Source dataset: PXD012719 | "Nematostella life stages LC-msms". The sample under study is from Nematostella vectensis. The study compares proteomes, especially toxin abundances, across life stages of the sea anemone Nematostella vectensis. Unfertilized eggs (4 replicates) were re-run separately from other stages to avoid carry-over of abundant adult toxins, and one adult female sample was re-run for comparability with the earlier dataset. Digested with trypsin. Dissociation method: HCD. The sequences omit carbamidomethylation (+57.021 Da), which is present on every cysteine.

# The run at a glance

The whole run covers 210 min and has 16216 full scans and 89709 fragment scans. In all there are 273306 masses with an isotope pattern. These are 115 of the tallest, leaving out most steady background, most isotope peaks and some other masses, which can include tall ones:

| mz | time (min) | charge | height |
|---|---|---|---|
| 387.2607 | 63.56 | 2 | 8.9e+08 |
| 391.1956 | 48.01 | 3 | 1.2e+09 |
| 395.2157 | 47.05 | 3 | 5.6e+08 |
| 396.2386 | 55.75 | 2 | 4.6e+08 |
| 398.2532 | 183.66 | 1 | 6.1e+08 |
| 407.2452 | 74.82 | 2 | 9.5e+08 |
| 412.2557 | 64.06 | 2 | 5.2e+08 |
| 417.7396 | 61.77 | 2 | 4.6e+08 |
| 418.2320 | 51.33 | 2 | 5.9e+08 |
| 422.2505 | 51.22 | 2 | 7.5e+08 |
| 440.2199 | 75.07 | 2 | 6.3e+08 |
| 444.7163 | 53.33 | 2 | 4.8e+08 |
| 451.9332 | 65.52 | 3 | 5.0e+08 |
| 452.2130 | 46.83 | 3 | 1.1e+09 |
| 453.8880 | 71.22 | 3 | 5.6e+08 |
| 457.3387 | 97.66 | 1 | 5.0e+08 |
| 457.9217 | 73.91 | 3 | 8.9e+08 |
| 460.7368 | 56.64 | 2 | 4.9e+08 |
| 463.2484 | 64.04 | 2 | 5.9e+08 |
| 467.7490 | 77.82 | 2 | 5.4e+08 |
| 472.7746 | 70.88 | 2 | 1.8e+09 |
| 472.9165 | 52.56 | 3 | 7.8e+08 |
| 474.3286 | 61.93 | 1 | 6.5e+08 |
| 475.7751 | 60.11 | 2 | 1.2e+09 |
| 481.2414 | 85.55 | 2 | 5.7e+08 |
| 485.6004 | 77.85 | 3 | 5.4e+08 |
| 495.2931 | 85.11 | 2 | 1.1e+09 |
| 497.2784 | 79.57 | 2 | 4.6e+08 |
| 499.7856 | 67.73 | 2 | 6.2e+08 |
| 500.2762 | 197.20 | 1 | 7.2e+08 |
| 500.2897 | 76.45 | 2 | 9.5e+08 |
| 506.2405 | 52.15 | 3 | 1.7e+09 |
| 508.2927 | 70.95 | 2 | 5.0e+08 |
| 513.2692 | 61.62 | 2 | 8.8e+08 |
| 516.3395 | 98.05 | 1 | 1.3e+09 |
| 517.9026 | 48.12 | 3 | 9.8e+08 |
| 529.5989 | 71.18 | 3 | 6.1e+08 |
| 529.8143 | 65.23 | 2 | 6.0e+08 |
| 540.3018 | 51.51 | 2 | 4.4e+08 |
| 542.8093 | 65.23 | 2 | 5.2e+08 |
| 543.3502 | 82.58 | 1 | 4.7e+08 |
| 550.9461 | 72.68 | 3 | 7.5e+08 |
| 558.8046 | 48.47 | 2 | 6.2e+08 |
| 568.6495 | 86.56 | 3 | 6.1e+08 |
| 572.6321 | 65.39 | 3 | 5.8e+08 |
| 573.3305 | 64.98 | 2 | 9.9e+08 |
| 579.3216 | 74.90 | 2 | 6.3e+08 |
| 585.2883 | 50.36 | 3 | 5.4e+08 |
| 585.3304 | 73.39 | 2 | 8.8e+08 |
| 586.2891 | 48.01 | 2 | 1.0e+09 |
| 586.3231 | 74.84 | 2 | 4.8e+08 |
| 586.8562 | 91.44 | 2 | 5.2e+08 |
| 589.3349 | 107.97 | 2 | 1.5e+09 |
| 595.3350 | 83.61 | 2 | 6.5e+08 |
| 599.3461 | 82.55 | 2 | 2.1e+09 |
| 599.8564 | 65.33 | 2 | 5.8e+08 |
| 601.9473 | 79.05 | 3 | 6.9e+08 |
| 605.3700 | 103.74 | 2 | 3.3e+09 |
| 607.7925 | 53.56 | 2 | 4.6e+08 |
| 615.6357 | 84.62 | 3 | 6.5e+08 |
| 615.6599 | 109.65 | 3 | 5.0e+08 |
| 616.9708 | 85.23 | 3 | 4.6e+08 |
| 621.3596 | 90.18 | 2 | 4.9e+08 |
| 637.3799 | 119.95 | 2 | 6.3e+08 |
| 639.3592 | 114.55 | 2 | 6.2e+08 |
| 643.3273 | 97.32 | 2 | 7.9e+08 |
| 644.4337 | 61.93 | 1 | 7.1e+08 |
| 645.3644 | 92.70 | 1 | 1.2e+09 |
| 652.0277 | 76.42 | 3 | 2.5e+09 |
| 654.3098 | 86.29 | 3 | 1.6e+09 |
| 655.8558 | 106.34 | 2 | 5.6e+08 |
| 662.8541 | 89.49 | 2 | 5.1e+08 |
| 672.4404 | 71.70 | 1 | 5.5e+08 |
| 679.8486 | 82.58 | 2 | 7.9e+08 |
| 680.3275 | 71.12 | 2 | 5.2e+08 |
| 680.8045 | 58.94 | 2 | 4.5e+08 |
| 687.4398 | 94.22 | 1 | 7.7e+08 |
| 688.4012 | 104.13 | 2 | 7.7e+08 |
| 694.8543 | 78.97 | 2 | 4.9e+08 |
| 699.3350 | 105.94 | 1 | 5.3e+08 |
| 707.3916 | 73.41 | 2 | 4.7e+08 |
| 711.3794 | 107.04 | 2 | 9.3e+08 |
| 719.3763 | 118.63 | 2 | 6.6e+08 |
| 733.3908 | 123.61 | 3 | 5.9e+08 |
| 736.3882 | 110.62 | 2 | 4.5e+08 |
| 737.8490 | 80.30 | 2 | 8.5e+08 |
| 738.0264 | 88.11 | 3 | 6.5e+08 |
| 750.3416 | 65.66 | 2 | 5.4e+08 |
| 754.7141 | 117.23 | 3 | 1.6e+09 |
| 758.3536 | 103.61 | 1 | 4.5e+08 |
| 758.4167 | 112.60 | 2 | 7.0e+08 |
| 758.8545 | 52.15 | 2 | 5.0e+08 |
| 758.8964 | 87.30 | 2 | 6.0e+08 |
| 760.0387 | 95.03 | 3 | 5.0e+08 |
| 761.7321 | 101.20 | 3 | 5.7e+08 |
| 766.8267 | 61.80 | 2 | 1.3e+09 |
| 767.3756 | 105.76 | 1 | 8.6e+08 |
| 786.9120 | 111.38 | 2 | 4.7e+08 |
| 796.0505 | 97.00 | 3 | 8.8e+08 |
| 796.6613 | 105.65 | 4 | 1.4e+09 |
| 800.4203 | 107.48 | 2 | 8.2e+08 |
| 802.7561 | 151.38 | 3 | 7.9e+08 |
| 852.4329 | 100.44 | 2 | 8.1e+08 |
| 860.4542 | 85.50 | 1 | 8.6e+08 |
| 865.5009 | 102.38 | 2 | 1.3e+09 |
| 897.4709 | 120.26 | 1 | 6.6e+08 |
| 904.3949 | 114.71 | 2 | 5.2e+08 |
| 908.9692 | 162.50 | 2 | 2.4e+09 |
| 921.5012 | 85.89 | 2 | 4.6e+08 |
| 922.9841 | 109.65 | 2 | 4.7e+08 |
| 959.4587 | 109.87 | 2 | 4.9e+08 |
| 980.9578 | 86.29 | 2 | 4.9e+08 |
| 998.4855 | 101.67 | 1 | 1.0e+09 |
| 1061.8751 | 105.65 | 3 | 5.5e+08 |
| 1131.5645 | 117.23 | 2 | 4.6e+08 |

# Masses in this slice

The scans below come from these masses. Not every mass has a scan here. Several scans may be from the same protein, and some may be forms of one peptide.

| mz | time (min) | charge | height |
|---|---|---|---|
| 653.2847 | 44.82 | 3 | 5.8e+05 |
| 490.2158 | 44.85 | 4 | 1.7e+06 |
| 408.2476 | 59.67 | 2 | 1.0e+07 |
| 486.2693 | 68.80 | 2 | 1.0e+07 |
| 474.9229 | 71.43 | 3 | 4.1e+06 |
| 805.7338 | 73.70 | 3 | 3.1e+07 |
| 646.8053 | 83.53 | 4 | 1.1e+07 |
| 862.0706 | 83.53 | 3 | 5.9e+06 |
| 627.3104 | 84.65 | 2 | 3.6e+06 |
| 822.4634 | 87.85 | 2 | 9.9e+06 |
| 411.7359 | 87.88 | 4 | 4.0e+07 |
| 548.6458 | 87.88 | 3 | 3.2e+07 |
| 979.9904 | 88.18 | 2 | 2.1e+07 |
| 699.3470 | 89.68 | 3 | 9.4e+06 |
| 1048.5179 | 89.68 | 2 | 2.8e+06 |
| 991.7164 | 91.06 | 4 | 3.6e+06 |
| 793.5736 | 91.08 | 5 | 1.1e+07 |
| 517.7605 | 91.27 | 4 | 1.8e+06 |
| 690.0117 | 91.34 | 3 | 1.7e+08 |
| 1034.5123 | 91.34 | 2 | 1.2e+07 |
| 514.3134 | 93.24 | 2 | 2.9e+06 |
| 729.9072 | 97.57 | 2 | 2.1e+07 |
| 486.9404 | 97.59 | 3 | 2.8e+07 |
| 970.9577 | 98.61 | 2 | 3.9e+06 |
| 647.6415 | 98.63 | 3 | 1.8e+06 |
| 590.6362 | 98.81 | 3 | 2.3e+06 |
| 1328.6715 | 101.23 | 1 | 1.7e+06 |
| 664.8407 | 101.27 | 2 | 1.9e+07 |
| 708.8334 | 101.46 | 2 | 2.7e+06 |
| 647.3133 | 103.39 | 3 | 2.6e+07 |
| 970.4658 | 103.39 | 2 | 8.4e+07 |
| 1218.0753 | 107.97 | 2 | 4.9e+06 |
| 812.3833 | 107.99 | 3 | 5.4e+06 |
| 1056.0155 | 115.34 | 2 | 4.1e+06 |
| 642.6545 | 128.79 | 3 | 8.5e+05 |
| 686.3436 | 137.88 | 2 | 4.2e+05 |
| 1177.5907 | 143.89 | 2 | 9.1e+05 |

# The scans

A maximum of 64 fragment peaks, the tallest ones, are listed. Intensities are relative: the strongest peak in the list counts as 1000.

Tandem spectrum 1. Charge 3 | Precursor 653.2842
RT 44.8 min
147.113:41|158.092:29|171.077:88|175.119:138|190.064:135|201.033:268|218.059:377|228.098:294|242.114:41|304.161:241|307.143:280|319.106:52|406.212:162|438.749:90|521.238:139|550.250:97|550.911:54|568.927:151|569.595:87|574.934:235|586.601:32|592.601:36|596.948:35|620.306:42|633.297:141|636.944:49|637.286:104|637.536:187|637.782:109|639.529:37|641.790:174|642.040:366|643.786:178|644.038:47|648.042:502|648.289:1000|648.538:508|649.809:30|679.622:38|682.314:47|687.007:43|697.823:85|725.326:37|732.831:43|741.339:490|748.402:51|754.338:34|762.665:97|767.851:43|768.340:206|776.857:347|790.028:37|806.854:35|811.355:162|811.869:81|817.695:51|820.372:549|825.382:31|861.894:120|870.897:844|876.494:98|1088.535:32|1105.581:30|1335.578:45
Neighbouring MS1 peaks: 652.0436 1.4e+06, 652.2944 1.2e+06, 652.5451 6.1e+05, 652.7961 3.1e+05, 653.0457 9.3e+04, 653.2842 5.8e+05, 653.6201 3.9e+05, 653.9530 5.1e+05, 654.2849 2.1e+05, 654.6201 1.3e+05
Labelled peaks:
y1 147.113
y2 307.143
y3 406.212
y4 521.238
y5 620.306
y6 748.402
y7 876.494
y7^2+ 438.749
y10^2+ 633.297
y11^2+ 697.823
y12^2+ 741.339
y13^2+ 776.857
y14^2+ 820.372
y15^2+ 870.897
b2 218.059
b3 319.106
y9-NH3 1088.535
y12-NH3^2+ 732.831
y13-H2O^2+ 767.851
y13-NH3^2+ 768.340
y15-H2O^2+ 861.894
a2 190.064
Best match: GCTSASECNDKKVDVCK (prob. 99%)
Source protein: UPAR/Ly6 domain-containing protein (NEMVEDRAFT_v1g243126, A7S630)

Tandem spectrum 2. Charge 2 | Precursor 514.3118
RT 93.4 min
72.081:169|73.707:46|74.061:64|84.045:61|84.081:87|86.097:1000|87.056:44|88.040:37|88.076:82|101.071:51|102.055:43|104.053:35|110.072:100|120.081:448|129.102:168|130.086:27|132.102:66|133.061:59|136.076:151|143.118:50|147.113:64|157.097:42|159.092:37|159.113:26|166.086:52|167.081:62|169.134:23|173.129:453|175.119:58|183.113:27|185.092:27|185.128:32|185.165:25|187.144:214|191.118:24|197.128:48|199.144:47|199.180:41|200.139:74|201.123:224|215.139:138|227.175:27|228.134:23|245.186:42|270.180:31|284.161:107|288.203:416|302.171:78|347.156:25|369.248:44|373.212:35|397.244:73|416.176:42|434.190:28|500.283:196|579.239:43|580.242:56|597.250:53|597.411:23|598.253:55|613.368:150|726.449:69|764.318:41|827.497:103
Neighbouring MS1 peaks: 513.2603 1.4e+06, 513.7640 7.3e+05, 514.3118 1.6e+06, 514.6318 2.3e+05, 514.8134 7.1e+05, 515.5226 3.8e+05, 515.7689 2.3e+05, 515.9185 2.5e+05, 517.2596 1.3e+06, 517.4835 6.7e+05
Labelled peaks:
y1 175.119
y2 288.203
y4 500.283
y5 613.368
y6 726.449
y7 827.497
b2 201.123
b3 302.171
b2-H2O 183.113
b3-H2O 284.161
b4-H2O 397.244
a2 173.129
internal LT-CO 187.144
internal LT-H2O 197.128
internal II-CO 199.180
internal LT 215.139
internal II 227.175
Imm-T 74.061
Imm-L/I 86.097
Imm-D 88.040
Best match: SLTIIPDIR (prob. 99%)
Source protein: BIG2 domain-containing protein (NEMVEDRAFT_v1g243793, A7S9N9)

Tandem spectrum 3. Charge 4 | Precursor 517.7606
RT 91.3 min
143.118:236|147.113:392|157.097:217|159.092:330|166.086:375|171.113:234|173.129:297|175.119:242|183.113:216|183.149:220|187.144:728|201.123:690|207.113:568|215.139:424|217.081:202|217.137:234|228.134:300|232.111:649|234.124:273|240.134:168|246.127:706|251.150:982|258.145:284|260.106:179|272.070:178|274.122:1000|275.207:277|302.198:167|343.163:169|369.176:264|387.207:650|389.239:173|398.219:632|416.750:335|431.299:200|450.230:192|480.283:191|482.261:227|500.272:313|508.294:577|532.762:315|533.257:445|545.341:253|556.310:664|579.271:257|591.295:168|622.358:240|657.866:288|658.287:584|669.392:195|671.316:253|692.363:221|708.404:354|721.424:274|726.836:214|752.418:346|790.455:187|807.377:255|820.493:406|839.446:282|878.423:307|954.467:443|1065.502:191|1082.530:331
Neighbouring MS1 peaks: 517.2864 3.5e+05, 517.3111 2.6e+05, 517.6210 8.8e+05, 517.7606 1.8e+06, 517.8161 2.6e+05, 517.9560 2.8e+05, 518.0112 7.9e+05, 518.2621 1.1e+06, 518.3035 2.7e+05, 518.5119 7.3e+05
Labelled peaks:
y1 147.113
y2 275.207
y4 431.299
y5 545.341
y6 708.404
y7 839.446
y8 954.467
y9 1082.530
y11^2+ 671.316
b2 171.113
b5 500.272
y9-NH3 1065.502
y9-H2O^2+ 532.762
y9-NH3^2+ 533.257
y12-NH3^2+ 726.836
b5-H2O 482.261
a2 143.118
internal GLS-H2O 240.134
internal GLS 258.145
internal VQD 343.163
Best match: LGLSEVQCVQDMYNGVKK (prob. 99%)
Source protein: Three-domain arginine kinase (I0FXI8)

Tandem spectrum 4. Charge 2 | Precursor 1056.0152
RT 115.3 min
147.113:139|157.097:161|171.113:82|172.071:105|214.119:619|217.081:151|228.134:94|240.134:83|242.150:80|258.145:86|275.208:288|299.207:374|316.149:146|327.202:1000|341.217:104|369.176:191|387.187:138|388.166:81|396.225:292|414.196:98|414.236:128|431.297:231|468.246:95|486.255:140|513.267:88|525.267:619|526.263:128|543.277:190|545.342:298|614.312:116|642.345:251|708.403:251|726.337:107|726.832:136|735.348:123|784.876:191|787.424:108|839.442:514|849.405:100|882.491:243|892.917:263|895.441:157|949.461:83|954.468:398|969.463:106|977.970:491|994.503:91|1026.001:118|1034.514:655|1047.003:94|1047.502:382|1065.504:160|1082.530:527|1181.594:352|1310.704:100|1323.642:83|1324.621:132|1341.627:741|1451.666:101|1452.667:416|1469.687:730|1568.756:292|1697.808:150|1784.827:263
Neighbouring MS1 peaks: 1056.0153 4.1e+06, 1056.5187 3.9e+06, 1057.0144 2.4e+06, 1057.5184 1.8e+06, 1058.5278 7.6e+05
Compared with scan 3, this peptide measures about 43.00 Da heavier. The peaks in common include that scan's y1, y2, y4, y5, y6, y7, y8 and y9. Moved by the same mass: that scan's b2 to 214.119, b5 to 543.277.
Labelled peaks:
y1 147.113
y2 275.208
y4 431.297
y5 545.342
y6 708.403
y7 839.442
y8 954.468
y9 1082.530
y10 1181.594
y11 1341.627
y12 1469.687
y12^2+ 735.348
y13 1568.756
y13^2+ 784.876
y14 1697.808
y14^2+ 849.405
y15 1784.827
y15^2+ 892.917
y16^2+ 949.461
y17^2+ 977.970
b1 157.097
b2 214.119
b3 327.202
b4 414.236
b5 543.277
b6 642.345
y9-NH3 1065.504
y12-H2O 1451.666
y12-NH3 1452.667
y12-H2O^2+ 726.337
y12-NH3^2+ 726.832
y17-NH3^2+ 969.463
b4-H2O 396.225
b5-H2O 525.267
a3 299.207
prec-H2O^2+ 1047.003
prec-NH3^2+ 1047.502
internal GL 171.113
internal NG 172.071
internal SE 217.081
internal VQ 228.134
internal GLS-H2O 240.134
internal GLS 258.145
internal SEV 316.149
internal GLSE 387.187
internal VQC 388.166
Best match: (+43.01)-LGLSEVQCVQDMYNGVKK (prob. 90%)
Source protein: Three-domain arginine kinase (I0FXI8)

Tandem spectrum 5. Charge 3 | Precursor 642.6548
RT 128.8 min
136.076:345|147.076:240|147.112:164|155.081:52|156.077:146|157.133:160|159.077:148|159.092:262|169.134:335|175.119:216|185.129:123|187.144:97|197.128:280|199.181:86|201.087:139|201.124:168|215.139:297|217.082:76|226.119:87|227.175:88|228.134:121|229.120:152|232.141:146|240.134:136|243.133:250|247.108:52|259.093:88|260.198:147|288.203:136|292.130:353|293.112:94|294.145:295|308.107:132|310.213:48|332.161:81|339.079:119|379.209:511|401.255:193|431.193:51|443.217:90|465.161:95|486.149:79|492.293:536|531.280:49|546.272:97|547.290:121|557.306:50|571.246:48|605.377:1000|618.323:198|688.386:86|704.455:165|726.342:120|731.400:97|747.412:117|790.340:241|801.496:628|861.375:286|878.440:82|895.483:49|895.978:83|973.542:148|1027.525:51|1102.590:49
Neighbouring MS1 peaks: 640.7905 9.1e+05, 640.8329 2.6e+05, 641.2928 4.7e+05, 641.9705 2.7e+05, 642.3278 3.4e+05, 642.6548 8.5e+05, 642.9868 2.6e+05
Labelled peaks:
y1 175.119
y2 232.141
y3 379.209
y4 492.293
y5 605.377
y7 801.496
y7^2+ 401.255
y9 973.542
y10 1102.590
b2 159.077
b3-H2O 240.134
internal PV-CO 169.134
internal PV 197.128
internal LL-CO 199.181
internal DT 217.082
internal LL 227.175
internal YE 293.112
internal PVL 310.213
internal YEGD 465.161
Imm-Y 136.076
Imm-W 159.092
Best match: ASVDTWYEGDPVLLFGR isolated at M+1 (prob. 99%)
Source protein: UPAR/Ly6 domain-containing protein (NEMVEDRAFT_v1g243126, A7S630)

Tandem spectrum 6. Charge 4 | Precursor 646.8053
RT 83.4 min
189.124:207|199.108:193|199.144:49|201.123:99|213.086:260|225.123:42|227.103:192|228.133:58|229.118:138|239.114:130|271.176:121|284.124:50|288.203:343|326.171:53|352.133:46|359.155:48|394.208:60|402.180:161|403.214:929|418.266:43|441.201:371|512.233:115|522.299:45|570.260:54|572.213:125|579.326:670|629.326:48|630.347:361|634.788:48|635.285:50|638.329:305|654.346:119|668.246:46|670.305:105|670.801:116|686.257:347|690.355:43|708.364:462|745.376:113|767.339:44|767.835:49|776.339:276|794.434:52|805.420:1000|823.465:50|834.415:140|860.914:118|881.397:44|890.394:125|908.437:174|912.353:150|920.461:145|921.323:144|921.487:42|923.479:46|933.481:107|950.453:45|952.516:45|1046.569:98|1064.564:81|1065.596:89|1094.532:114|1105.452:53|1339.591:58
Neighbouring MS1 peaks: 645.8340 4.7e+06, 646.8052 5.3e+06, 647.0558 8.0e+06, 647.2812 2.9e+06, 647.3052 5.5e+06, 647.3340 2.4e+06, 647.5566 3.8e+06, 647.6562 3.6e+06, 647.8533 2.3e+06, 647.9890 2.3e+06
Labelled peaks:
y2 288.203
y4 522.299
y5 579.326
y6 708.364
y7 805.420
y7^2+ 403.214
b2 239.114
b5 572.213
b6 686.257
b8 912.353
b10^2+ 570.260
b11^2+ 634.788
b12 1339.591
b12^2+ 670.305
b14^2+ 776.339
b16^2+ 890.394
y2-NH3 271.176
y6-H2O 690.355
y7-H2O^2+ 394.208
b6-H2O 668.246
b14-H2O^2+ 767.339
b14-NH3^2+ 767.835
b16-H2O^2+ 881.397
internal PE-CO 199.108
internal VE-CO 201.123
internal PD 213.086
internal PE 227.103
internal VE 229.118
internal APD 284.124
internal PDL 326.171
internal PEKVEA 654.346
b11^2+ isotope 635.285
b12^2+ isotope 670.801
Best match: HTSDMNPEKVEAPDLDPEGSFIR (prob. 99%)
Source protein: Three-domain arginine kinase (I0FXI8)

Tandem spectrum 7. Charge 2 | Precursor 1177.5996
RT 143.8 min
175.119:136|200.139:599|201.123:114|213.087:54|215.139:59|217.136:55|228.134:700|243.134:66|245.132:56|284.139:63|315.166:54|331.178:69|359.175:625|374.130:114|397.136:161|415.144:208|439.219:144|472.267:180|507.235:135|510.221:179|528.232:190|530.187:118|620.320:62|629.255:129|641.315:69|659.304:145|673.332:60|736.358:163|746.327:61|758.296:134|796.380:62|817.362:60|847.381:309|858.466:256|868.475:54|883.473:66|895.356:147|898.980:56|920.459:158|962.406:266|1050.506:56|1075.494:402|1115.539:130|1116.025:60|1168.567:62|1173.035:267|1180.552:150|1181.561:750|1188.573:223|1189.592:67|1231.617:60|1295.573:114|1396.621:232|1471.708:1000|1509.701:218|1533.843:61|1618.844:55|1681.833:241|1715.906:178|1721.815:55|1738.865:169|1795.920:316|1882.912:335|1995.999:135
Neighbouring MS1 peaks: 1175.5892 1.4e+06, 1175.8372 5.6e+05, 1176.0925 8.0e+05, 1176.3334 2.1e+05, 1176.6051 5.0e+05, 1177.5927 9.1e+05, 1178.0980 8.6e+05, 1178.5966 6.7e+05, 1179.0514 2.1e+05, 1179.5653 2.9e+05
Labelled peaks:
y3 439.219
y5 659.304
y6 746.327
y7 847.381
y8 962.406
y9 1075.494
y10 1188.573
y12 1471.708
y12^2+ 736.358
y14 1681.833
y15 1738.865
y17 1882.912
y18 1995.999
b2 228.134
b3 359.175
b4 472.267
b7 673.332
b9 883.473
y15-NH3 1721.815
a2 200.139
a3 331.178
prec-H2O^2+ 1168.567
internal LS 201.123
internal IM-CO 217.136
internal IM 245.132
internal PW 284.139
internal LSGG 315.166
Best match: NIMLSGGPLPWILDTSGYYEK (prob. 90%)
Source protein: BIG2 domain-containing protein (NEMVEDRAFT_v1g243793, A7S9N9)

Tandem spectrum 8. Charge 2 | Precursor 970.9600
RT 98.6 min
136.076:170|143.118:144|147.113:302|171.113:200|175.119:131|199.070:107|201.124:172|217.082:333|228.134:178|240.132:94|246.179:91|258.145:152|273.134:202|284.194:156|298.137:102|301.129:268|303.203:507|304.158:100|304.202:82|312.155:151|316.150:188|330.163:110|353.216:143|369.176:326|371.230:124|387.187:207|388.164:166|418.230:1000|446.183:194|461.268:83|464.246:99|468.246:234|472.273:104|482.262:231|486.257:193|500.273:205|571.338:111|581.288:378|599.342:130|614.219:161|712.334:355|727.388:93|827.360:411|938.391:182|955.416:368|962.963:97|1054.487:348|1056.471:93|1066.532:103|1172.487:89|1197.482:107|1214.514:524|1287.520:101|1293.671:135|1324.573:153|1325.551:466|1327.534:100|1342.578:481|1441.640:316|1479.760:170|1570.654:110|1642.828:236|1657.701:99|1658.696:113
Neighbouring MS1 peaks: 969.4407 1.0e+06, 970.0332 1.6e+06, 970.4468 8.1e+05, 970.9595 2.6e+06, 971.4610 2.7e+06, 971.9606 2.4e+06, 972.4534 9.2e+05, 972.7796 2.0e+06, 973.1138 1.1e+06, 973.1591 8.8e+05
Relative to scan 3, this peptide measures about 127.11 Da lighter. Recurring here: that scan's b2, b5 and y1. Moved by the same mass: that scan's y5 to 418.230 (y4 here), y6 to 581.288 (y5 here), y7 to 712.334 (y6 here), y8 to 827.360 (y7 here), y9 to 955.416 (y8 here).
Labelled peaks:
y1 147.113
y2 246.179
y3 303.203
y4 418.230
y5 581.288
y6 712.334
y7 827.360
y8 955.416
y9 1054.487
y10 1214.514
y11 1342.578
y12 1441.640
y14 1657.701
b2 171.113
b3 284.194
b4 371.230
b5 500.273
b6 599.342
b7 727.388
y8-NH3 938.391
y10-NH3 1197.482
y11-H2O 1324.573
y11-NH3 1325.551
b4-H2O 353.216
b5-H2O 482.262
a2 143.118
a5 472.273
internal SE-H2O 199.070
internal LS 201.124
internal SE 217.082
internal VQ 228.134
internal GLS-H2O 240.132
internal GLS 258.145
internal SEV-H2O 298.137
internal LSE-H2O 312.155
internal SEV 316.150
internal LSE 330.163
internal GLSE 387.187
internal VQC 388.164
Imm-Y 136.076
y14 isotope 1658.696
Best match: LGLSEVQCVQDMYN(+0.98)GVK (prob. 99%)
Source protein: Three-domain arginine kinase (I0FXI8)

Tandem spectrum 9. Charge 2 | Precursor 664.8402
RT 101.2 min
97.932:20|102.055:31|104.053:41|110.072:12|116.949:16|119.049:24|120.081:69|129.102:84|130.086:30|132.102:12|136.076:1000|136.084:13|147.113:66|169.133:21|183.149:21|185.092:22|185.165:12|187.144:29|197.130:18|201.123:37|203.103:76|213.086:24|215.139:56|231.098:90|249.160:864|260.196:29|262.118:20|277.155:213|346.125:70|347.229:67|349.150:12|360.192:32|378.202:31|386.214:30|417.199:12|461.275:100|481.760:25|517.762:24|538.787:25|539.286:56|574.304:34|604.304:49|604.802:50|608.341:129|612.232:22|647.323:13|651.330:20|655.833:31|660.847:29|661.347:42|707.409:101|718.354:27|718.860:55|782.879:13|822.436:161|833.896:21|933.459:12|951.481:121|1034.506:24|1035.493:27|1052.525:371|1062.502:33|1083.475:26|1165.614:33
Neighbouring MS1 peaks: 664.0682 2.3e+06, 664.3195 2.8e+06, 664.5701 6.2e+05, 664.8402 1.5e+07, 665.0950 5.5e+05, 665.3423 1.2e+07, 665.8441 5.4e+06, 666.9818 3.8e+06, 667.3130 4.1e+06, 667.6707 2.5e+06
Labelled peaks:
y1 147.113
y2 260.196
y3 347.229
y4 461.275
y5 608.341
y6 707.409
y7 822.436
y8 951.481
y9 1052.525
y10 1165.614
b2 277.155
b3 378.202
y1-H2O 129.102
y1-NH3 130.086
y8-H2O 933.459
y9-H2O 1034.506
y9-NH3 1035.493
y9-H2O^2+ 517.762
y10-H2O^2+ 574.304
b3-H2O 360.192
a2 249.160
prec-H2O^2+ 655.833
internal LT-CO 187.144
internal LT-H2O 197.130
internal SL 201.123
internal TE-CO 203.103
internal TE-H2O 213.086
internal LT 215.139
internal TE 231.098
internal FN 262.118
internal TED 346.125
internal FNS 349.150
Imm-E 102.055
Imm-F 120.081
Imm-Y 136.076
Best match: YLTEDVFNSLK (prob. 99%)
Source protein: Three-domain arginine kinase (I0FXI8)

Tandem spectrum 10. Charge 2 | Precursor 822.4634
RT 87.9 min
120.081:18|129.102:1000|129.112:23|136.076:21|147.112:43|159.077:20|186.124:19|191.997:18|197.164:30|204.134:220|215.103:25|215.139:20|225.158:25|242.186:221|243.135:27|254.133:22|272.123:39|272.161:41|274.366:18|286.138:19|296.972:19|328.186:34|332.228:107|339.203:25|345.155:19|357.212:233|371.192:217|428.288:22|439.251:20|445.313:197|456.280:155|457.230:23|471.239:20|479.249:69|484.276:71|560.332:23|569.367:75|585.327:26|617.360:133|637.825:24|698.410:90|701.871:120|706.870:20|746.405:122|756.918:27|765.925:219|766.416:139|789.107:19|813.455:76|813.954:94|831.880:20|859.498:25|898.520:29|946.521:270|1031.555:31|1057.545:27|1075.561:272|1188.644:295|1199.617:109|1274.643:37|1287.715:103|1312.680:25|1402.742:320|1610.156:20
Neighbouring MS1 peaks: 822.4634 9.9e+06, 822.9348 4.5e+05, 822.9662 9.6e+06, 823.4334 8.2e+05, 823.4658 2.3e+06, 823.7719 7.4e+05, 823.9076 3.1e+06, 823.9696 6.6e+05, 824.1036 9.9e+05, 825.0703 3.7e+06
Labelled peaks:
y1 147.112
y2 204.134
y3 332.228
y4 445.313
y6 617.360
y7 746.405
y8 859.498
y9 946.521
y10 1075.561
y11 1188.644
y12 1287.715
y13 1402.742
y13^2+ 701.871
y14^2+ 765.925
b2 242.186
b3 357.212
b4 456.280
b5 569.367
b6 698.410
b8 898.520
b11 1199.617
y1-H2O 129.102
y2-H2O 186.124
y4-NH3 428.288
y10-H2O 1057.545
y14-H2O^2+ 756.918
b2-NH3 225.158
b3-H2O 339.203
b4-NH3 439.251
prec-H2O^2+ 813.455
prec-NH3^2+ 813.954
internal DV 215.103
internal LE-CO 215.139
internal LE 243.135
internal GDL 286.138
internal DVL 328.186
internal DVLE 457.230
Best match: IKDVLESLEGDLKGK (prob. 99%)
Source protein: Three-domain arginine kinase (I0FXI8)

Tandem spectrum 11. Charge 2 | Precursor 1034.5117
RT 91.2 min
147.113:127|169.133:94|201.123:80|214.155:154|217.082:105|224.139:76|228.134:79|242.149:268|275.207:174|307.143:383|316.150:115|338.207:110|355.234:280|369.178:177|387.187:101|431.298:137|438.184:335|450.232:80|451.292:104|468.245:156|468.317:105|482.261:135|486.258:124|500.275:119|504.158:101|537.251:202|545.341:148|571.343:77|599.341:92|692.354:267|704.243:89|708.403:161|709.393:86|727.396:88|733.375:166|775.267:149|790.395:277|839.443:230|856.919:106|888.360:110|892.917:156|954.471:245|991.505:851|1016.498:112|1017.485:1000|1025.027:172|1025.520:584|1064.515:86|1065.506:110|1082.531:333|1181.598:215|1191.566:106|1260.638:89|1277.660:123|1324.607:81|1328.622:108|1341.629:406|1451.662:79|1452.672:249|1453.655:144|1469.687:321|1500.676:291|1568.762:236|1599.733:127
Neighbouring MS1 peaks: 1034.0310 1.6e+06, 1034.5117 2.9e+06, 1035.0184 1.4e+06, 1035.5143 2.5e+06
Same neutral mass as scan 3, at another charge and at about the same time. The peaks in common include scan 3's y1, y2, y4, y5, y6, y7, y8 and y9.
Labelled peaks:
y1 147.113
y2 275.207
y4 431.298
y5 545.341
y6 708.403
y7 839.443
y8 954.471
y9 1082.531
y10 1181.598
y11 1341.629
y12 1469.687
y13 1568.762
y15^2+ 892.917
b5 500.275
b6 599.341
b7 727.396
y9-H2O 1064.515
y9-NH3 1065.506
y11-NH3 1324.607
y12-NH3 1452.672
b5-H2O 482.261
b7-H2O 709.393
a6 571.343
internal SEV 316.150
internal GLSE 387.187
Best match: LGLSEVQCVQDMYNGVKK (prob. 99%)
Source protein: Three-domain arginine kinase (I0FXI8)

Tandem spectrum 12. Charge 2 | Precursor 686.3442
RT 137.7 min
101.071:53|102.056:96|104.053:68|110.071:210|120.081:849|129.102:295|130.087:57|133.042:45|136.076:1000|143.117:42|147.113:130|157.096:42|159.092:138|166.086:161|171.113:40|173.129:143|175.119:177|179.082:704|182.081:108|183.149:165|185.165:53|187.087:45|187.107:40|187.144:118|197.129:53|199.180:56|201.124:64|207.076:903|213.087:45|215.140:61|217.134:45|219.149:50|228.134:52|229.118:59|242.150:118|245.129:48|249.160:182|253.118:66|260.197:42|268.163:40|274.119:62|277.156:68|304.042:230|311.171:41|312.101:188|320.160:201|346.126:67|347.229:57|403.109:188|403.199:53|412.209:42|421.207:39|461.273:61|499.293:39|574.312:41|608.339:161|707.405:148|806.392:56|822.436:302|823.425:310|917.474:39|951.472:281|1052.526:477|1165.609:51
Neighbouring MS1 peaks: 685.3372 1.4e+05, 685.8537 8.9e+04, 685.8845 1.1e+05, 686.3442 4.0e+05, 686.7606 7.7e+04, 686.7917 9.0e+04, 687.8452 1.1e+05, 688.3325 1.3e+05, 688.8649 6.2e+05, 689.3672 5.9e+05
Against scan 9, the neutral mass is about 43.01 Da heavier. Shared peaks include scan 9's y3, y4, y5, y6, y7, y8, y9 and y10. Shifted by that mass: that scan's b2 to 320.160, b3 to 421.207.
Labelled peaks:
y1 147.113
y2 260.197
y3 347.229
y4 461.273
y5 608.339
y6 707.405
y7 822.436
y8 951.472
y9 1052.526
y10 1165.609
b1 207.076
b2 320.160
b3 421.207
y1-H2O 129.102
y1-NH3 130.087
b3-H2O 403.199
a1 179.082
internal SL-CO 173.129
internal LT-CO 187.144
internal LT-H2O 197.129
internal SL 201.124
internal LT 215.140
internal TED 346.126
Imm-E 102.056
Imm-F 120.081
Imm-Y 136.076
Best match: (+43.01)-YLTEDVFNSLK (prob. 85%)
Source protein: Three-domain arginine kinase (I0FXI8)

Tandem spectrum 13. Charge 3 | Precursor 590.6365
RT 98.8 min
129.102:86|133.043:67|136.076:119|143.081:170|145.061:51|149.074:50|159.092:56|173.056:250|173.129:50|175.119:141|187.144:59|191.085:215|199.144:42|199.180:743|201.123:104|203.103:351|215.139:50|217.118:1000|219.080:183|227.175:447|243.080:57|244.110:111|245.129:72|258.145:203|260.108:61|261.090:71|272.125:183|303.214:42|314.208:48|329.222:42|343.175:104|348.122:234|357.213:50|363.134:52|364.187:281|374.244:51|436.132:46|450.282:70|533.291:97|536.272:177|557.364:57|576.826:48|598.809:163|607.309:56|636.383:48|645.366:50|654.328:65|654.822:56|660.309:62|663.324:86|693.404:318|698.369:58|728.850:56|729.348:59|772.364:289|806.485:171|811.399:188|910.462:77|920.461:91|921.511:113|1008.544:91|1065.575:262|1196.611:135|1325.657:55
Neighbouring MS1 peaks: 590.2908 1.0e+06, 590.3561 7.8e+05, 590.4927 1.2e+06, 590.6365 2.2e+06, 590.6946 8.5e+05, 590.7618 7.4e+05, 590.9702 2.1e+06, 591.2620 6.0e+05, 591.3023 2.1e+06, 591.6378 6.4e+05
Labelled peaks:
y1 175.119
y2 303.214
y3 450.282
y5 636.383
y6 693.404
y7 806.485
y8 921.511
y9 1008.544
y10 1065.575
y10^2+ 533.291
y11 1196.611
y11^2+ 598.809
y12 1325.657
y12^2+ 663.324
y13^2+ 728.850
y14^2+ 772.364
b2 227.175
b3 314.208
y12-H2O^2+ 654.328
y12-NH3^2+ 654.822
a2 199.180
internal IGS 258.145
internal SME 348.122
internal IGSV 357.213
y13^2+ isotope 729.348
Best match: IISMEMGSDIGSVFKR (prob. 99%)
Source protein: Three-domain arginine kinase (I0FXI8)

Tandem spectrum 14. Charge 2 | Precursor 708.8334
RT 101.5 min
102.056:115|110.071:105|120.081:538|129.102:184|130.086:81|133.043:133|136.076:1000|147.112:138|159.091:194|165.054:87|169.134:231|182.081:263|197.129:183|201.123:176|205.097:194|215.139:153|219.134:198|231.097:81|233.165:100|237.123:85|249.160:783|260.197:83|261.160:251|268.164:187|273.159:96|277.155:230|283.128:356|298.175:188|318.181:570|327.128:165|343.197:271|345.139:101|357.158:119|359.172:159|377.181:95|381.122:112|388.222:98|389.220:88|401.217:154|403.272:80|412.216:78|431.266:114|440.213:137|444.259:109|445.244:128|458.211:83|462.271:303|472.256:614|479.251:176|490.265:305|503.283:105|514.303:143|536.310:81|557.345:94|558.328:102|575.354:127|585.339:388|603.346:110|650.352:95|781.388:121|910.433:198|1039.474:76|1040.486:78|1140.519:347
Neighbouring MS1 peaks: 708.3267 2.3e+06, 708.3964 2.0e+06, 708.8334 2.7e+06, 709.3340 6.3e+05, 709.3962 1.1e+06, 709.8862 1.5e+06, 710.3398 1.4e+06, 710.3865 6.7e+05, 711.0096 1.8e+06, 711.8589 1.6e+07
Labelled peaks:
y1 147.112
y2 260.197
y4 503.283
y5 650.352
y6 781.388
y7 910.433
y8 1039.474
y9 1140.519
b2 277.155
y1-H2O 129.102
y1-NH3 130.086
a2 249.160
Imm-E 102.056
Imm-F 120.081
Imm-Y 136.076
y8 isotope 1040.486
Best match: YLTEEMFNELK (prob. 90%)
Source protein: Three-domain arginine kinase (I0FXI8)

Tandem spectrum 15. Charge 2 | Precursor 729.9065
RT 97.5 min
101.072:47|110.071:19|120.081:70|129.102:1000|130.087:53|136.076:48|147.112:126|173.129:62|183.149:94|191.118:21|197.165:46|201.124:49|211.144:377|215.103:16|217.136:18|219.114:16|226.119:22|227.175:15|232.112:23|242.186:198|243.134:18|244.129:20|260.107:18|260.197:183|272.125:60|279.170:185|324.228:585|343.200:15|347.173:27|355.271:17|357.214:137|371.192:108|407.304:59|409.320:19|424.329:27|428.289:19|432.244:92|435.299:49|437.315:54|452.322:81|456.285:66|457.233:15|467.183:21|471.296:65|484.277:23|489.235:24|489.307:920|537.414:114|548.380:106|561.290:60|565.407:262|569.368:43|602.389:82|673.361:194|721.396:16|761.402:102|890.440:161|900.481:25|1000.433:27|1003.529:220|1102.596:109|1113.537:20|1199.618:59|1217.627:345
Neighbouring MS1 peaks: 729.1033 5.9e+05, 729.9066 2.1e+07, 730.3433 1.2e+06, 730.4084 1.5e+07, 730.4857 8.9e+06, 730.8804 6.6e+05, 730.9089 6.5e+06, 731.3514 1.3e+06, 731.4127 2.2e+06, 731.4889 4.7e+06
Against scan 10, this peptide measures about 185.11 Da lighter. Shared peaks include that scan's b2, b3, b4, b5, b11 and y1. Moved by the same mass: that scan's y4 to 260.197 (y2 here), y6 to 432.244 (y4 here), y7 to 561.290 (y5 here), y9 to 761.402 (y7 here), y10 to 890.440 (y8 here).
Labelled peaks:
y1 147.112
y2 260.197
y4 432.244
y5 561.290
y7 761.402
y8 890.440
y9 1003.529
y10 1102.596
y11 1217.627
y12^2+ 673.361
b2 242.186
b3 357.214
b4 456.285
b5 569.368
b11 1199.618
y1-H2O 129.102
y1-NH3 130.087
a4 428.289
prec-NH3^2+ 721.396
internal KDV 343.200
Best match: IKDVLESLEGDLK (prob. 99%)
Source protein: Three-domain arginine kinase (I0FXI8)

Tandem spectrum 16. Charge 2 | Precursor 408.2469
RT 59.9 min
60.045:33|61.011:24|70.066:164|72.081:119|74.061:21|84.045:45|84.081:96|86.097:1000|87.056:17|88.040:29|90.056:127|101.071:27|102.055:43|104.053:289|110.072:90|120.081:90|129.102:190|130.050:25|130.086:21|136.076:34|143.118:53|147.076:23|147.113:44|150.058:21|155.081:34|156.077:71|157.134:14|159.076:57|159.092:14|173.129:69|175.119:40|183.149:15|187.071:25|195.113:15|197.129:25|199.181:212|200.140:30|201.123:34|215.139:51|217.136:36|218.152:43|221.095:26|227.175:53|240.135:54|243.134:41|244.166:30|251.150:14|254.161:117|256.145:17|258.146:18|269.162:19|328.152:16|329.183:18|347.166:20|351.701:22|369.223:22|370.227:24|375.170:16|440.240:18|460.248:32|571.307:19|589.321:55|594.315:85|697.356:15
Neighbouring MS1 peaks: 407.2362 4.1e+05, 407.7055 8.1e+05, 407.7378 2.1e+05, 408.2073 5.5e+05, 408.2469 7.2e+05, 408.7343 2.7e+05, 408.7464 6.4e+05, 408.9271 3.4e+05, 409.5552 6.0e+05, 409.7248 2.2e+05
Labelled peaks:
y1 90.056
y2 218.152
y5 589.321
y6^2+ 351.701
b2 227.175
y2-H2O 200.140
y2-NH3 201.123
y3-H2O 329.183
y5-H2O 571.307
a2 199.181
Imm-E-H2O 84.045
Imm-K-NH3 84.081
Imm-L/I 86.097
Imm-E 102.055
Best match: LLEIEKA (prob. 45%)
Source protein: Three-domain arginine kinase (I0FXI8), if the peptide is right

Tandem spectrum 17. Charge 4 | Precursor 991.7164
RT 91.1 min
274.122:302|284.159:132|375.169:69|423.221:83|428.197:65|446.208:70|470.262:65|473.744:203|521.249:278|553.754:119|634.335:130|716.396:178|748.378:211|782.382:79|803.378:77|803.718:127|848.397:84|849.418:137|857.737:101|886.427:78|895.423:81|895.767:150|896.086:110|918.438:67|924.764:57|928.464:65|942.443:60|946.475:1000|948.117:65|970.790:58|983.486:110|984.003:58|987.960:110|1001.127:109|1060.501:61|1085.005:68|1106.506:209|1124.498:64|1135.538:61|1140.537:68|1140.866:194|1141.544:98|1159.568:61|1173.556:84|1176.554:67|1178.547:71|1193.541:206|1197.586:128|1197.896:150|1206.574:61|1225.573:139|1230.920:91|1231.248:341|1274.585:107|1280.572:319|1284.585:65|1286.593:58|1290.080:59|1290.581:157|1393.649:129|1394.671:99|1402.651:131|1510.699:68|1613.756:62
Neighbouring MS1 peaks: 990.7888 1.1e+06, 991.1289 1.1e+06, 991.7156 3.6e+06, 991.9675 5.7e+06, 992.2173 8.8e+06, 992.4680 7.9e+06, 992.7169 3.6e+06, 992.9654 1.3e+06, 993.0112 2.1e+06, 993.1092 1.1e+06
Labelled peaks:
y5 521.249
y6 634.335
y7 748.378
y8 849.418
y9 946.475
y9^2+ 473.744
y10 1106.506
y10^2+ 553.754
y11 1193.541
y12 1280.572
y13 1393.649
y15 1613.756
y23^2+ 1290.080
y30^3+ 1140.537
y31^3+ 1173.556
y33^3+ 1230.920
b2 274.122
b3 375.169
b4 446.208
b21^3+ 803.378
b22^3+ 857.737
b23^3+ 895.423
y9-H2O 928.464
b4-H2O 428.197
b21^3+ isotope 803.718
y30^3+ isotope 1140.866
y33^3+ isotope 1231.248
y23^2+ isotope 1290.581
Best match: LCTAVNEIDKQLGFQHTEEHGYLSSCPTNLGTGMR (prob. 90%)
Source protein: Three-domain arginine kinase (I0FXI8)

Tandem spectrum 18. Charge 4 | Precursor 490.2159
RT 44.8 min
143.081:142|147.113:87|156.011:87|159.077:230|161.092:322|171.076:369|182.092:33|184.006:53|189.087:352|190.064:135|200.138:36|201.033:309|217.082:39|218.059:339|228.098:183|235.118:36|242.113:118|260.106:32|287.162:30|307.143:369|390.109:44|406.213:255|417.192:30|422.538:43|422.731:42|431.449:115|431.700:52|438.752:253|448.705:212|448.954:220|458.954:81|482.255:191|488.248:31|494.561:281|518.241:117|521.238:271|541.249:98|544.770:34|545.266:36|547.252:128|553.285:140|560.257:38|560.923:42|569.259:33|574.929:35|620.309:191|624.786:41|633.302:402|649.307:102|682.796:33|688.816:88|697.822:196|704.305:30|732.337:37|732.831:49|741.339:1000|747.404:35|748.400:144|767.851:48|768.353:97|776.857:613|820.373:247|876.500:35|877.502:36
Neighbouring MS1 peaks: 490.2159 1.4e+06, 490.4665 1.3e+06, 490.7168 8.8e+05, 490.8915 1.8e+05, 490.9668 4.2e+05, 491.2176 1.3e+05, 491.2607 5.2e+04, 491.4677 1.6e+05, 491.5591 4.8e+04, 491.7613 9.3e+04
Same neutral mass as scan 1, in a different charge state and at about the same time. Recurring here: that scan's y6, y7, y7^2+, y10^2+, y11^2+, y12^2+, y13^2+ and y14^2+.
Labelled peaks:
y1 147.113
y2 307.143
y3 406.213
y4 521.238
y5 620.309
y6 748.400
y7 876.500
y7^2+ 438.752
y9^2+ 553.285
y10^2+ 633.302
y10^3+ 422.538
y11^2+ 697.822
y12^2+ 741.339
y12^3+ 494.561
y13^2+ 776.857
y13^3+ 518.241
y14^2+ 820.373
y14^3+ 547.252
b2 218.059
y9-NH3^2+ 544.770
y10-NH3^2+ 624.786
y11-H2O^2+ 688.816
y12-H2O^2+ 732.337
y12-NH3^2+ 732.831
y13-H2O^2+ 767.851
a2 190.064
internal SA 159.077
internal TS-CO 161.092
internal TS-H2O 171.076
internal TS 189.087
internal SE 217.082
internal VC 260.106
internal CND 390.109
y7 isotope 877.502
Best match: GCTSASECNDKKVDVCK (prob. 99%)
Source protein: UPAR/Ly6 domain-containing protein (NEMVEDRAFT_v1g243126, A7S630)

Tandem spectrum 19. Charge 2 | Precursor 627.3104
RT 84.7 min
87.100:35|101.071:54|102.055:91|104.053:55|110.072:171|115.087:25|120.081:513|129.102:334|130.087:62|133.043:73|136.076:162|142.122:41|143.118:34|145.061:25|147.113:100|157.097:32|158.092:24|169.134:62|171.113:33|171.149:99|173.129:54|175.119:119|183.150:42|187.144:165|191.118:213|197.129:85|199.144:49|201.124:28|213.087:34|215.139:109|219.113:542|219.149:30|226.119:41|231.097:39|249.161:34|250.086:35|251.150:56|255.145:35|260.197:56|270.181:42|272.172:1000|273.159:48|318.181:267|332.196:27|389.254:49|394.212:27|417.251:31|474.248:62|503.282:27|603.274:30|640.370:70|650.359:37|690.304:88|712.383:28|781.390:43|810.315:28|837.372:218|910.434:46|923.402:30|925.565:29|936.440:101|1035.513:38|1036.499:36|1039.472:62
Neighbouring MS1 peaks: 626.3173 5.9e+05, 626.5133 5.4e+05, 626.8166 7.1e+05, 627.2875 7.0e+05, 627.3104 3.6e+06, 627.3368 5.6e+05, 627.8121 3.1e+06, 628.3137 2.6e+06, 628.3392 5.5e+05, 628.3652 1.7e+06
Relative to scan 14, this peptide measures about 163.05 Da lighter. The peaks in common include that scan's y1, y2, y4, y6, y7 and y8.
Labelled peaks:
y1 147.113
y2 260.197
y4 503.282
y6 781.390
y7 910.434
y8 1039.472
b2 215.139
y1-H2O 129.102
y1-NH3 130.087
b2-H2O 197.129
a2 187.144
Imm-E 102.055
Imm-M 104.053
Imm-F 120.081
Best match: LTEEMFNELK (prob. 95%)
Source protein: Three-domain arginine kinase (I0FXI8)

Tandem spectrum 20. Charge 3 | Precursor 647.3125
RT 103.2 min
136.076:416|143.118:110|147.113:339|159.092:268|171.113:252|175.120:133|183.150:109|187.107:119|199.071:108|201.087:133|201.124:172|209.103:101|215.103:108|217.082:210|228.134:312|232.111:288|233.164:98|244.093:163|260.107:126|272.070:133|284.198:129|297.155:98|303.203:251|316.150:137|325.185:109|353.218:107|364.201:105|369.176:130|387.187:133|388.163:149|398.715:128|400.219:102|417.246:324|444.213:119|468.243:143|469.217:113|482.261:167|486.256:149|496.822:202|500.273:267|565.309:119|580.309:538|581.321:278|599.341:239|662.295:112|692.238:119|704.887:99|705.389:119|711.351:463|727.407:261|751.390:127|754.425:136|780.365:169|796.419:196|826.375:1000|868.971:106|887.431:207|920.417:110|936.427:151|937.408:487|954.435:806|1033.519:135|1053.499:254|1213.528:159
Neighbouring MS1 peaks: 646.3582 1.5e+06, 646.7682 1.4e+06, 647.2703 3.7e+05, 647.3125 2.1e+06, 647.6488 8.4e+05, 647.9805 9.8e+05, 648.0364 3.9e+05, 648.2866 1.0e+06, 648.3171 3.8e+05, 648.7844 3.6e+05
Compared with scan 8, this peptide measures about 0.99 Da lighter. Recurring here: that scan's b2, b3, b5, b6, y1 and y3. Shifted by that mass: scan 8's y4 to 417.246, y5 to 580.309, y6 to 711.351, y7 to 826.375, y8 to 954.435.
Labelled peaks:
y1 147.113
y3 303.203
y4 417.246
y5 580.309
y6 711.351
y7 826.375
y8 954.435
y9 1053.499
y10 1213.528
b2 171.113
b3 284.198
b5 500.273
b6 599.341
b7 727.407
b8 887.431
y4-NH3 400.219
y8-H2O 936.427
y8-NH3 937.408
y11-H2O^2+ 662.295
b4-H2O 353.218
b5-H2O 482.261
a2 143.118
internal SE-H2O 199.071
internal LS 201.124
internal SE 217.082
internal VQ 228.134
internal CV-CO 232.111
internal QD 244.093
internal CV 260.107
internal SEV 316.150
internal GLSE 387.187
internal VQC 388.163
internal SEVQ 444.213
Imm-Y 136.076
Best match: LGLSEVQCVQDMYNGVK (prob. 99%)
Source protein: Three-domain arginine kinase (I0FXI8)

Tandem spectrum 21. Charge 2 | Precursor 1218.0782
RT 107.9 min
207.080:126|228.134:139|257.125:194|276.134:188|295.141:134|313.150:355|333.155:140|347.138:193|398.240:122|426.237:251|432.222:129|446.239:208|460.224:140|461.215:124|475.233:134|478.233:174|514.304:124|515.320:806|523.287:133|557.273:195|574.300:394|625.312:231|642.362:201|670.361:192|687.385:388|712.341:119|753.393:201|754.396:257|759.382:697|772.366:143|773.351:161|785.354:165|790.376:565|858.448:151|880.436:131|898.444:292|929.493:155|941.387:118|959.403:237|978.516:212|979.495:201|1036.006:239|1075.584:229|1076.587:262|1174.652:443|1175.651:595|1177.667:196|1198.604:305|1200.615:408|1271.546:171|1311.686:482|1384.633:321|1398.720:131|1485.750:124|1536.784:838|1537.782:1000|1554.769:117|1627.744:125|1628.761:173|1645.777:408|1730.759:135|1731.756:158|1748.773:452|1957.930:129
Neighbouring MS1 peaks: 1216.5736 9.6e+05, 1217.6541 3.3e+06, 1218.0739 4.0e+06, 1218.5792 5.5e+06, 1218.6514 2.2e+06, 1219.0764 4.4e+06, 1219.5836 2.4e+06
Labelled peaks:
y2 207.080
y5 478.233
y8 790.376
y17 1748.773
b4 446.239
b5 574.300
b6 687.385
b9 978.516
b11 1198.604
b12 1311.686
b13 1398.720
b14 1485.750
b15 1645.777
b18 1957.930
b19^2+ 1036.006
y4-H2O 347.138
y5-H2O 460.224
y8-H2O 772.366
y8-NH3 773.351
y17-H2O 1730.759
y17-NH3 1731.756
b5-NH3 557.273
b6-NH3 670.361
b15-NH3 1628.761
internal PTN-H2O 295.141
internal PTN 313.150
internal GFQ 333.155
internal PTNL 426.237
internal GFQQ 461.215
internal PGHGYL 625.312
Best match: LGFQQLPGHGYLSSCPTNLGTGM (prob. 99%)
Source protein: Three-domain arginine kinase (I0FXI8)

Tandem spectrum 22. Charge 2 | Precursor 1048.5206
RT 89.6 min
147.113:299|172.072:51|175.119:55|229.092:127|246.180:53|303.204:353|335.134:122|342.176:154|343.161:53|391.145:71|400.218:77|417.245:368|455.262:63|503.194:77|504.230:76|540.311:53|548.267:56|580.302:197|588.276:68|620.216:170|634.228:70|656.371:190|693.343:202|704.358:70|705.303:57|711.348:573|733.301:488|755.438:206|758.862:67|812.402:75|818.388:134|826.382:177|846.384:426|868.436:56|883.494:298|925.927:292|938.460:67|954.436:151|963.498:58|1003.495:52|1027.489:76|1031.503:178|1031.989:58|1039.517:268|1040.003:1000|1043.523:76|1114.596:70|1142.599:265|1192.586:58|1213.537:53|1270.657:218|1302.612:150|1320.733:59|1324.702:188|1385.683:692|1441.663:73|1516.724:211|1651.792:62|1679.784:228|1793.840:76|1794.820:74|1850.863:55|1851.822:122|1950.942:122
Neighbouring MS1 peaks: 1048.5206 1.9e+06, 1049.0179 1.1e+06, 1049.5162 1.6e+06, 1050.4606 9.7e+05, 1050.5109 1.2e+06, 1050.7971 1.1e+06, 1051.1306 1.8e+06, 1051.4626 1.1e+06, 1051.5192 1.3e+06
Relative to scan 20, this peptide measures about 156.11 Da heavier. Recurring here: that scan's y1, y3, y4, y5, y6, y7, y8 and y10. Shifted by that mass: that scan's b5 to 656.371 (b6 here), b6 to 755.438 (b7 here), b8 to 1043.523 (b9 here).
Labelled peaks:
y1 147.113
y2 246.180
y3 303.204
y4 417.245
y5 580.302
y6 711.348
y7 826.382
y8 954.436
y10 1213.537
b6 656.371
b7 755.438
b8 883.494
b9 1043.523
b10 1142.599
b11 1270.657
b12 1385.683
b12^2+ 693.343
b13 1516.724
b13^2+ 758.862
b14 1679.784
b15 1793.840
b16 1850.863
b16^2+ 925.927
y4-NH3 400.218
a10 1114.596
a14 1651.792
prec-H2O^2+ 1039.517
prec-NH3^2+ 1040.003
internal NG 172.072
internal YNG 335.134
internal VQD 343.161
internal CVQD 503.194
Best match: RLGLSEVQCVQDMYNGVK (prob. 99%)
Source protein: Three-domain arginine kinase (I0FXI8)

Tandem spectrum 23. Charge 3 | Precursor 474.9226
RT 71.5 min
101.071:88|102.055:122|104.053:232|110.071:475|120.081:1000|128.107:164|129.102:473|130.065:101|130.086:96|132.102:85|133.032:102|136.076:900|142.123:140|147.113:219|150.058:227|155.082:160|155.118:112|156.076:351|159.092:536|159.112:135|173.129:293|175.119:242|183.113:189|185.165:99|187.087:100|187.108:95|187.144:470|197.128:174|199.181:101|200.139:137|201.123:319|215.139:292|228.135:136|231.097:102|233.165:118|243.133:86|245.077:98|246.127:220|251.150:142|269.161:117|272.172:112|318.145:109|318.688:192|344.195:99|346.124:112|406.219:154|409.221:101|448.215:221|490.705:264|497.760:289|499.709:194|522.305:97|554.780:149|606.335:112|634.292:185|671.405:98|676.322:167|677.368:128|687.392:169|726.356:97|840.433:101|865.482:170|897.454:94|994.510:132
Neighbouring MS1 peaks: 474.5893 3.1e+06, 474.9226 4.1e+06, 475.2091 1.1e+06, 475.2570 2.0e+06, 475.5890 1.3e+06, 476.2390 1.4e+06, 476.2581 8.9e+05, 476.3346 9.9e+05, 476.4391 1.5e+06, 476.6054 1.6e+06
Labelled peaks:
y1 147.113
y7 865.482
b2 215.139
y1-H2O 129.102
y1-NH3 130.086
b2-H2O 197.128
a2 187.144
Imm-E 102.055
Imm-F 120.081
Best match: LTEDVFNSLKEK (prob. 40%)
Source protein: Three-domain arginine kinase (I0FXI8), if the peptide is right

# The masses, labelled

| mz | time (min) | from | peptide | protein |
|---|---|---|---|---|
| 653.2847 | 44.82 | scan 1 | GCTSASECNDKKVDVCK | UPAR/Ly6 domain-containing protein (A7S630) |
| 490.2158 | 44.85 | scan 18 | GCTSASECNDKKVDVCK | UPAR/Ly6 domain-containing protein (A7S630) |
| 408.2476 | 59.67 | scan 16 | LLEIEKA (only a guess) | Three-domain arginine kinase (I0FXI8), if the peptide is right |
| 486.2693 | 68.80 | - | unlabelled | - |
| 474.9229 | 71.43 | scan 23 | LTEDVFNSLKEK (only a guess) | Three-domain arginine kinase (I0FXI8), if the peptide is right |
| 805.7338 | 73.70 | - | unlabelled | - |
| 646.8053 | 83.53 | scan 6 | HTSDMNPEKVEAPDLDPEGSFIR | Three-domain arginine kinase (I0FXI8) |
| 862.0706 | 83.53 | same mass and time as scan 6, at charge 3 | HTSDMNPEKVEAPDLDPEGSFIR | Three-domain arginine kinase (I0FXI8) |
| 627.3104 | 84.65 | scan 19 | LTEEMFNELK | Three-domain arginine kinase (I0FXI8) |
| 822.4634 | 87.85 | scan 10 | IKDVLESLEGDLKGK | Three-domain arginine kinase (I0FXI8) |
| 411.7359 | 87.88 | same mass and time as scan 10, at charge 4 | IKDVLESLEGDLKGK | Three-domain arginine kinase (I0FXI8) |
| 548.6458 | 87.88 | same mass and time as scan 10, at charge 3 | IKDVLESLEGDLKGK | Three-domain arginine kinase (I0FXI8) |
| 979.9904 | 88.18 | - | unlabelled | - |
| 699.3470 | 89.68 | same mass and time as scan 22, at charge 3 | RLGLSEVQCVQDMYNGVK | Three-domain arginine kinase (I0FXI8) |
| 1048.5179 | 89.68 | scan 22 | RLGLSEVQCVQDMYNGVK | Three-domain arginine kinase (I0FXI8) |
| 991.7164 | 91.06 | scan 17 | LCTAVNEIDKQLGFQHTEEHGYLSSCPTNLGTGMR | Three-domain arginine kinase (I0FXI8) |
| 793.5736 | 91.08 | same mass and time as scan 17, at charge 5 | LCTAVNEIDKQLGFQHTEEHGYLSSCPTNLGTGMR | Three-domain arginine kinase (I0FXI8) |
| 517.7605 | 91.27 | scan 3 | LGLSEVQCVQDMYNGVKK | Three-domain arginine kinase (I0FXI8) |
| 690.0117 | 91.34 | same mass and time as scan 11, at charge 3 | LGLSEVQCVQDMYNGVKK | Three-domain arginine kinase (I0FXI8) |
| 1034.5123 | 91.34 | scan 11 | LGLSEVQCVQDMYNGVKK | Three-domain arginine kinase (I0FXI8) |
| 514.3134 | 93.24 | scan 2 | SLTIIPDIR | BIG2 domain-containing protein (A7S9N9) |
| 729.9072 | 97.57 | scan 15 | IKDVLESLEGDLK | Three-domain arginine kinase (I0FXI8) |
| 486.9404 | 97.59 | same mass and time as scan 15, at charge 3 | IKDVLESLEGDLK | Three-domain arginine kinase (I0FXI8) |
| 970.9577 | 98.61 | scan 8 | LGLSEVQCVQDMYN(+0.98)GVK | Three-domain arginine kinase (I0FXI8) |
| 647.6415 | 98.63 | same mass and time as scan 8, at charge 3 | LGLSEVQCVQDMYN(+0.98)GVK | Three-domain arginine kinase (I0FXI8) |
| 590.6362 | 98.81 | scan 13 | IISMEMGSDIGSVFKR | Three-domain arginine kinase (I0FXI8) |
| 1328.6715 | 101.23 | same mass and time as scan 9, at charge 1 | YLTEDVFNSLK | Three-domain arginine kinase (I0FXI8) |
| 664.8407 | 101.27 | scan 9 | YLTEDVFNSLK | Three-domain arginine kinase (I0FXI8) |
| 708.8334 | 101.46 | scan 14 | YLTEEMFNELK | Three-domain arginine kinase (I0FXI8) |
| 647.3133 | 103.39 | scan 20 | LGLSEVQCVQDMYNGVK | Three-domain arginine kinase (I0FXI8) |
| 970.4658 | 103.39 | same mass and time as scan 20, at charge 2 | LGLSEVQCVQDMYNGVK | Three-domain arginine kinase (I0FXI8) |
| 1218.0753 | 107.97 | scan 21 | LGFQQLPGHGYLSSCPTNLGTGM | Three-domain arginine kinase (I0FXI8) |
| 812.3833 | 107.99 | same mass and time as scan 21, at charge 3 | LGFQQLPGHGYLSSCPTNLGTGM | Three-domain arginine kinase (I0FXI8) |
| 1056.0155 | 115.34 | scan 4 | (+43.01)-LGLSEVQCVQDMYNGVKK | Three-domain arginine kinase (I0FXI8) |
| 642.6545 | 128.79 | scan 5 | ASVDTWYEGDPVLLFGR isolated at M+1 | UPAR/Ly6 domain-containing protein (A7S630) |
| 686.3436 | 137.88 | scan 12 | (+43.01)-YLTEDVFNSLK | Three-domain arginine kinase (I0FXI8) |
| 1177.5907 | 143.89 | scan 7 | NIMLSGGPLPWILDTSGYYEK | BIG2 domain-containing protein (A7S9N9) |

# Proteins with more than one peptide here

- Scans 1, 5 and 18: 2 peptides of UPAR/Ly6 domain-containing protein (NEMVEDRAFT_v1g243126, A7S630). These scans cover residues 54-87 of its 134 residues.
- Scans 2 and 7: 2 peptides of BIG2 domain-containing protein (NEMVEDRAFT_v1g243793, A7S9N9). These scans cover residues 352-372 and 445-453 of its 1623 residues.
- Scans 3, 4, 6, 8, 9, 10, 11, 12, 13, 14, 15, 17, 19, 20, 21 and 22: 12 peptides of Three-domain arginine kinase (I0FXI8). These scans cover residues 172-186, 277-299, 352-370, 402-412, 471-493, 602-652 and 754-764 of its 1081 residues. Scans 16 and 23 may belong here too.